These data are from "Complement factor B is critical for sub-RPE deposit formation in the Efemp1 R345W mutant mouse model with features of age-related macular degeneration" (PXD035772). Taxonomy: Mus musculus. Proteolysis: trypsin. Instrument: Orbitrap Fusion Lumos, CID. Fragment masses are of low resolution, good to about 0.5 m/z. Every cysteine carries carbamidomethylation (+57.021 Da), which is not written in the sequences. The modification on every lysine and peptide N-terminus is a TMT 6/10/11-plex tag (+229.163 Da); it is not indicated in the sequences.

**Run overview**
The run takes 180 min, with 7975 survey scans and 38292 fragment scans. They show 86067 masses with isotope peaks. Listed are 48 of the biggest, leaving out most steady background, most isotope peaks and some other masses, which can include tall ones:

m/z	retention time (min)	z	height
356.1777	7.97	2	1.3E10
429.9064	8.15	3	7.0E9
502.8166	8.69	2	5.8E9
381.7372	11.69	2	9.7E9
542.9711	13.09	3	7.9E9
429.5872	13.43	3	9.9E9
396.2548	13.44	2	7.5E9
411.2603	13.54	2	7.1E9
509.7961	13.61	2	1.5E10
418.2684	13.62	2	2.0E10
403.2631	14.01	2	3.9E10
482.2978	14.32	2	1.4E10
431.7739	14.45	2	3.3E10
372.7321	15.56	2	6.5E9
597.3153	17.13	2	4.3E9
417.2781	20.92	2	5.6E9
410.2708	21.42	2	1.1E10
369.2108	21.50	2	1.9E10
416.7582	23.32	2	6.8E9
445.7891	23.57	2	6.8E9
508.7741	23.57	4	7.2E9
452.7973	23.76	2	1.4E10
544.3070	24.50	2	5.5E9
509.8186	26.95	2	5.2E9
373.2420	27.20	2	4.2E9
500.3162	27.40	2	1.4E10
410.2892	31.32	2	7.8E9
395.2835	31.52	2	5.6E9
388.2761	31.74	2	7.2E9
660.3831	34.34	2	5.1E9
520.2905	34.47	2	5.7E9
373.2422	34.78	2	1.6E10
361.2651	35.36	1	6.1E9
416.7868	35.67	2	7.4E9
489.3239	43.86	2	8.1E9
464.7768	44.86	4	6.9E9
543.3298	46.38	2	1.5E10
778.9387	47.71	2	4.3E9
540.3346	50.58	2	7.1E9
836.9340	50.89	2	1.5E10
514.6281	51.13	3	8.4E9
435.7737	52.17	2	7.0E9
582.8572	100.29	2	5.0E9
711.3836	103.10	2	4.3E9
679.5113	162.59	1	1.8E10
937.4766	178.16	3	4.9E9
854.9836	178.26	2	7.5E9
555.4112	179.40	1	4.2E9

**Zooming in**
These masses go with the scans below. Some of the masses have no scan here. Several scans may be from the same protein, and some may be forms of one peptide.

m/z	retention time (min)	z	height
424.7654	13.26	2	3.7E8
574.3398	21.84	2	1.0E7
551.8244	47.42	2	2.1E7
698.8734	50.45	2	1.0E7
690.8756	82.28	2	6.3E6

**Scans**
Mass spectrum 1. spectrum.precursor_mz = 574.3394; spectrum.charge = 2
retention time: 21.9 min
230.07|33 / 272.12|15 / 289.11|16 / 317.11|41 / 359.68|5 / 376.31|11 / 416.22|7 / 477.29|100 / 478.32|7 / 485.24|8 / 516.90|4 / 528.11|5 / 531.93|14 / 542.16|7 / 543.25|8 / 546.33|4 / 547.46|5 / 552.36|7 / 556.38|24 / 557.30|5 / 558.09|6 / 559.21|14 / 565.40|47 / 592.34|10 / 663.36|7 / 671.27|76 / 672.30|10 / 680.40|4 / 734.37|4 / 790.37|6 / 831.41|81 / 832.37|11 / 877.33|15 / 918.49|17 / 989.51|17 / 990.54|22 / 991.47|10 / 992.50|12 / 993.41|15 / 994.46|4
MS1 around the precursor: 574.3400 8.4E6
First choice: SPAADTK
Conf.: 0.99
From: Melanoma-associated antigen D1 (Maged2, Q9ER67)
Peak identities:
230.07|33 unassigned / 272.12|15 unassigned / 289.11|16 a1+ / 317.11|41 b1+ / 359.68|5 unassigned / 376.31|11 y1+ / 416.22|7 y6++ / 477.29|100 y2+ / 478.32|7 y2+ 13C / 485.24|8 b3+ / 516.90|4 unassigned / 528.11|5 unassigned / 531.93|14 unassigned / 542.16|7 unassigned / 543.25|8 unassigned / 546.33|4 unassigned / 547.46|5 unassigned / 552.36|7 unassigned / 556.38|24 b4+ / 557.30|5 b4+ 13C / 558.09|6 unassigned / 559.21|14 unassigned / 565.40|47 p-H2O++ / 592.34|10 y3+ / 663.36|7 y4+ / 671.27|76 b5+ / 672.30|10 b5+ 13C / 680.40|4 unassigned / 734.37|4 y5+ / 790.37|6 unassigned / 831.41|81 y6+ / 832.37|11 y6+ 13C / 877.33|15 unassigned / 918.49|17 unassigned / 989.51|17 unassigned / 990.54|22 unassigned / 991.47|10 unassigned / 992.50|12 unassigned / 993.41|15 unassigned / 994.46|4 unassigned

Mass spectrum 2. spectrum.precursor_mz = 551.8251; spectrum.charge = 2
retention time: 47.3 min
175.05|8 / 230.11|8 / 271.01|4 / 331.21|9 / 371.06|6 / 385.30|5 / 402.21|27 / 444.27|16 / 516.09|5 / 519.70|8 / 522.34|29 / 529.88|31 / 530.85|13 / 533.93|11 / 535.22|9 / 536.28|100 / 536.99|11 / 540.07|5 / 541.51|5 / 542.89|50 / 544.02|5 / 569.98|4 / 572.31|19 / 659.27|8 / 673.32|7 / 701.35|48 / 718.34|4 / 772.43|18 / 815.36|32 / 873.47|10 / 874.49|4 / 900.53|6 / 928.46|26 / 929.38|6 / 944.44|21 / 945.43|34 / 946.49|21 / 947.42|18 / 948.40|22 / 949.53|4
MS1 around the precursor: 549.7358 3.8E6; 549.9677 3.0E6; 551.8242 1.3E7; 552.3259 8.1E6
First choice: TLQENLR
Conf.: 0.99
From: Rabenosyn-5 (Rbsn, Q80Y56) (or a close relative)
Peak identities:
175.05|8 y1+ / 230.11|8 unassigned / 271.01|4 unassigned / 331.21|9 b1+ / 371.06|6 unassigned / 385.30|5 y3-NH3+ / 402.21|27 y3+ / 444.27|16 b2+ / 516.09|5 unassigned / 519.70|8 unassigned / 522.34|29 unassigned / 529.88|31 unassigned / 530.85|13 unassigned / 533.93|11 unassigned / 535.22|9 unassigned / 536.28|100 unassigned / 536.99|11 unassigned / 540.07|5 unassigned / 541.51|5 unassigned / 542.89|50 p-H2O++ / 544.02|5 unassigned / 569.98|4 unassigned / 572.31|19 b3+ / 659.27|8 y5+ / 673.32|7 a4+ / 701.35|48 b4+ / 718.34|4 unassigned / 772.43|18 y6+ / 815.36|32 b5+ / 873.47|10 unassigned / 874.49|4 unassigned / 900.53|6 a6+ / 928.46|26 b6+ / 929.38|6 b6+ 13C / 944.44|21 unassigned / 945.43|34 unassigned / 946.49|21 unassigned / 947.42|18 unassigned / 948.40|22 unassigned / 949.53|4 unassigned

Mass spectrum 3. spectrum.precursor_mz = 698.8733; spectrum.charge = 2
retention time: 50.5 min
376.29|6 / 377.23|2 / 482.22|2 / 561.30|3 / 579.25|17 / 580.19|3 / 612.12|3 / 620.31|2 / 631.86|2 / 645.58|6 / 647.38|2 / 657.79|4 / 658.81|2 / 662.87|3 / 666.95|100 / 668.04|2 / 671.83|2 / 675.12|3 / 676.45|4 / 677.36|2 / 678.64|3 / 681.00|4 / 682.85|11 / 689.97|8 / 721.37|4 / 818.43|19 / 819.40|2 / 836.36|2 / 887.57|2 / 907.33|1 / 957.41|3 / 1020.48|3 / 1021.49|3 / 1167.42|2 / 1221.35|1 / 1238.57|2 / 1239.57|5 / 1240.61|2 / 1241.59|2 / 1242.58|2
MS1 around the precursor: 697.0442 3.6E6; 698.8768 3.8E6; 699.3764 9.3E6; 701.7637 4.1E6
First choice: M(ox)LADTEDK
Conf.: 0.99
From: CAP-Gly domain-containing linker protein 1 (Clip1, Q922J3)
Peak identities:
376.29|6 y1+ / 377.23|2 b1+ / 482.22|2 unassigned / 561.30|3 b3+ / 579.25|17 unassigned / 580.19|3 unassigned / 612.12|3 unassigned / 620.31|2 y3+ / 631.86|2 unassigned / 645.58|6 unassigned / 647.38|2 unassigned / 657.79|4 unassigned / 658.81|2 unassigned / 662.87|3 unassigned / 666.95|100 unassigned / 668.04|2 unassigned / 671.83|2 unassigned / 675.12|3 unassigned / 676.45|4 b4+ / 677.36|2 b4+ 13C / 678.64|3 unassigned / 681.00|4 unassigned / 682.85|11 unassigned / 689.97|8 p-H2O++ / 721.37|4 y4+ / 818.43|19 y5-H2O+ / 819.40|2 unassigned / 836.36|2 unassigned / 887.57|2 unassigned / 907.33|1 unassigned / 957.41|3 unassigned / 1020.48|3 y7+ / 1021.49|3 b7+ / 1167.42|2 unassigned / 1221.35|1 unassigned / 1238.57|2 unassigned / 1239.57|5 unassigned / 1240.61|2 unassigned / 1241.59|2 unassigned / 1242.58|2 unassigned

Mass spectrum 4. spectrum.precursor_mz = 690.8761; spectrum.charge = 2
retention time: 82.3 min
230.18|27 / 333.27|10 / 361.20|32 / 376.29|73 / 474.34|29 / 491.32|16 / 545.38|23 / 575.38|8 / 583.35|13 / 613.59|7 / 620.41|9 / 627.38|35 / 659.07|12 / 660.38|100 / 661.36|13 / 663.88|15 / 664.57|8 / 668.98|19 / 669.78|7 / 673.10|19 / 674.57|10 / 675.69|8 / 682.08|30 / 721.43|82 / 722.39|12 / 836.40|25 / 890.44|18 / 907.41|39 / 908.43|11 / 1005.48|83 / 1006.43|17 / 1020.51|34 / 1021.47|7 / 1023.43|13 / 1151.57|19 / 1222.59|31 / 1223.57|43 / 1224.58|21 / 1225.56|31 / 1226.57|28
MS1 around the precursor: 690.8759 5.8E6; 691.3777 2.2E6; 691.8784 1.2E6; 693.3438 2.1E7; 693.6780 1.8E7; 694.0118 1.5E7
Against scan 3, the neutral mass is about 15.99 Da lighter. Recurring here: scan 3's y1+, y3+, y4+ and y7+. Shifted by that mass: that scan's b1+ to 361.20, b3+ to 545.38, b4+ to 660.38, b7+ to 1005.48.
First choice: MLADTEDK
Conf.: 0.99
From: CAP-Gly domain-containing linker protein 1 (Clip1, Q922J3)
Peak identities:
230.18|27 unassigned / 333.27|10 a1+ / 361.20|32 b1+ / 376.29|73 y1+ / 474.34|29 b2+ / 491.32|16 y2+ / 545.38|23 b3+ / 575.38|8 unassigned / 583.35|13 unassigned / 613.59|7 unassigned / 620.41|9 y3+ / 627.38|35 unassigned / 659.07|12 unassigned / 660.38|100 b4+ / 661.36|13 b4+ 13C / 663.88|15 unassigned / 664.57|8 unassigned / 668.98|19 unassigned / 669.78|7 unassigned / 673.10|19 unassigned / 674.57|10 unassigned / 675.69|8 unassigned / 682.08|30 p-H2O++ / 721.43|82 y4+ / 722.39|12 y4+ 13C / 836.40|25 y5+ / 890.44|18 b6+ / 907.41|39 y6+ / 908.43|11 y6+ 13C / 1005.48|83 b7+ / 1006.43|17 b7+ 13C / 1020.51|34 y7+ / 1021.47|7 y7+ 13C / 1023.43|13 unassigned / 1151.57|19 unassigned / 1222.59|31 unassigned / 1223.57|43 unassigned / 1224.58|21 unassigned / 1225.56|31 unassigned / 1226.57|28 unassigned

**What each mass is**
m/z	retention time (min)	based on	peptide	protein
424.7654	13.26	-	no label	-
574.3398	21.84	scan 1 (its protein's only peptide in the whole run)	SPAADTK	Maged2 (rests on one peptide)
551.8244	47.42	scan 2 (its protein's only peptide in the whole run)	TLQENLR	Rbsn (or a close relative) (rests on one peptide)
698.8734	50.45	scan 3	M(ox)LADTEDK	Clip1
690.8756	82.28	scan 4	MLADTEDK	Clip1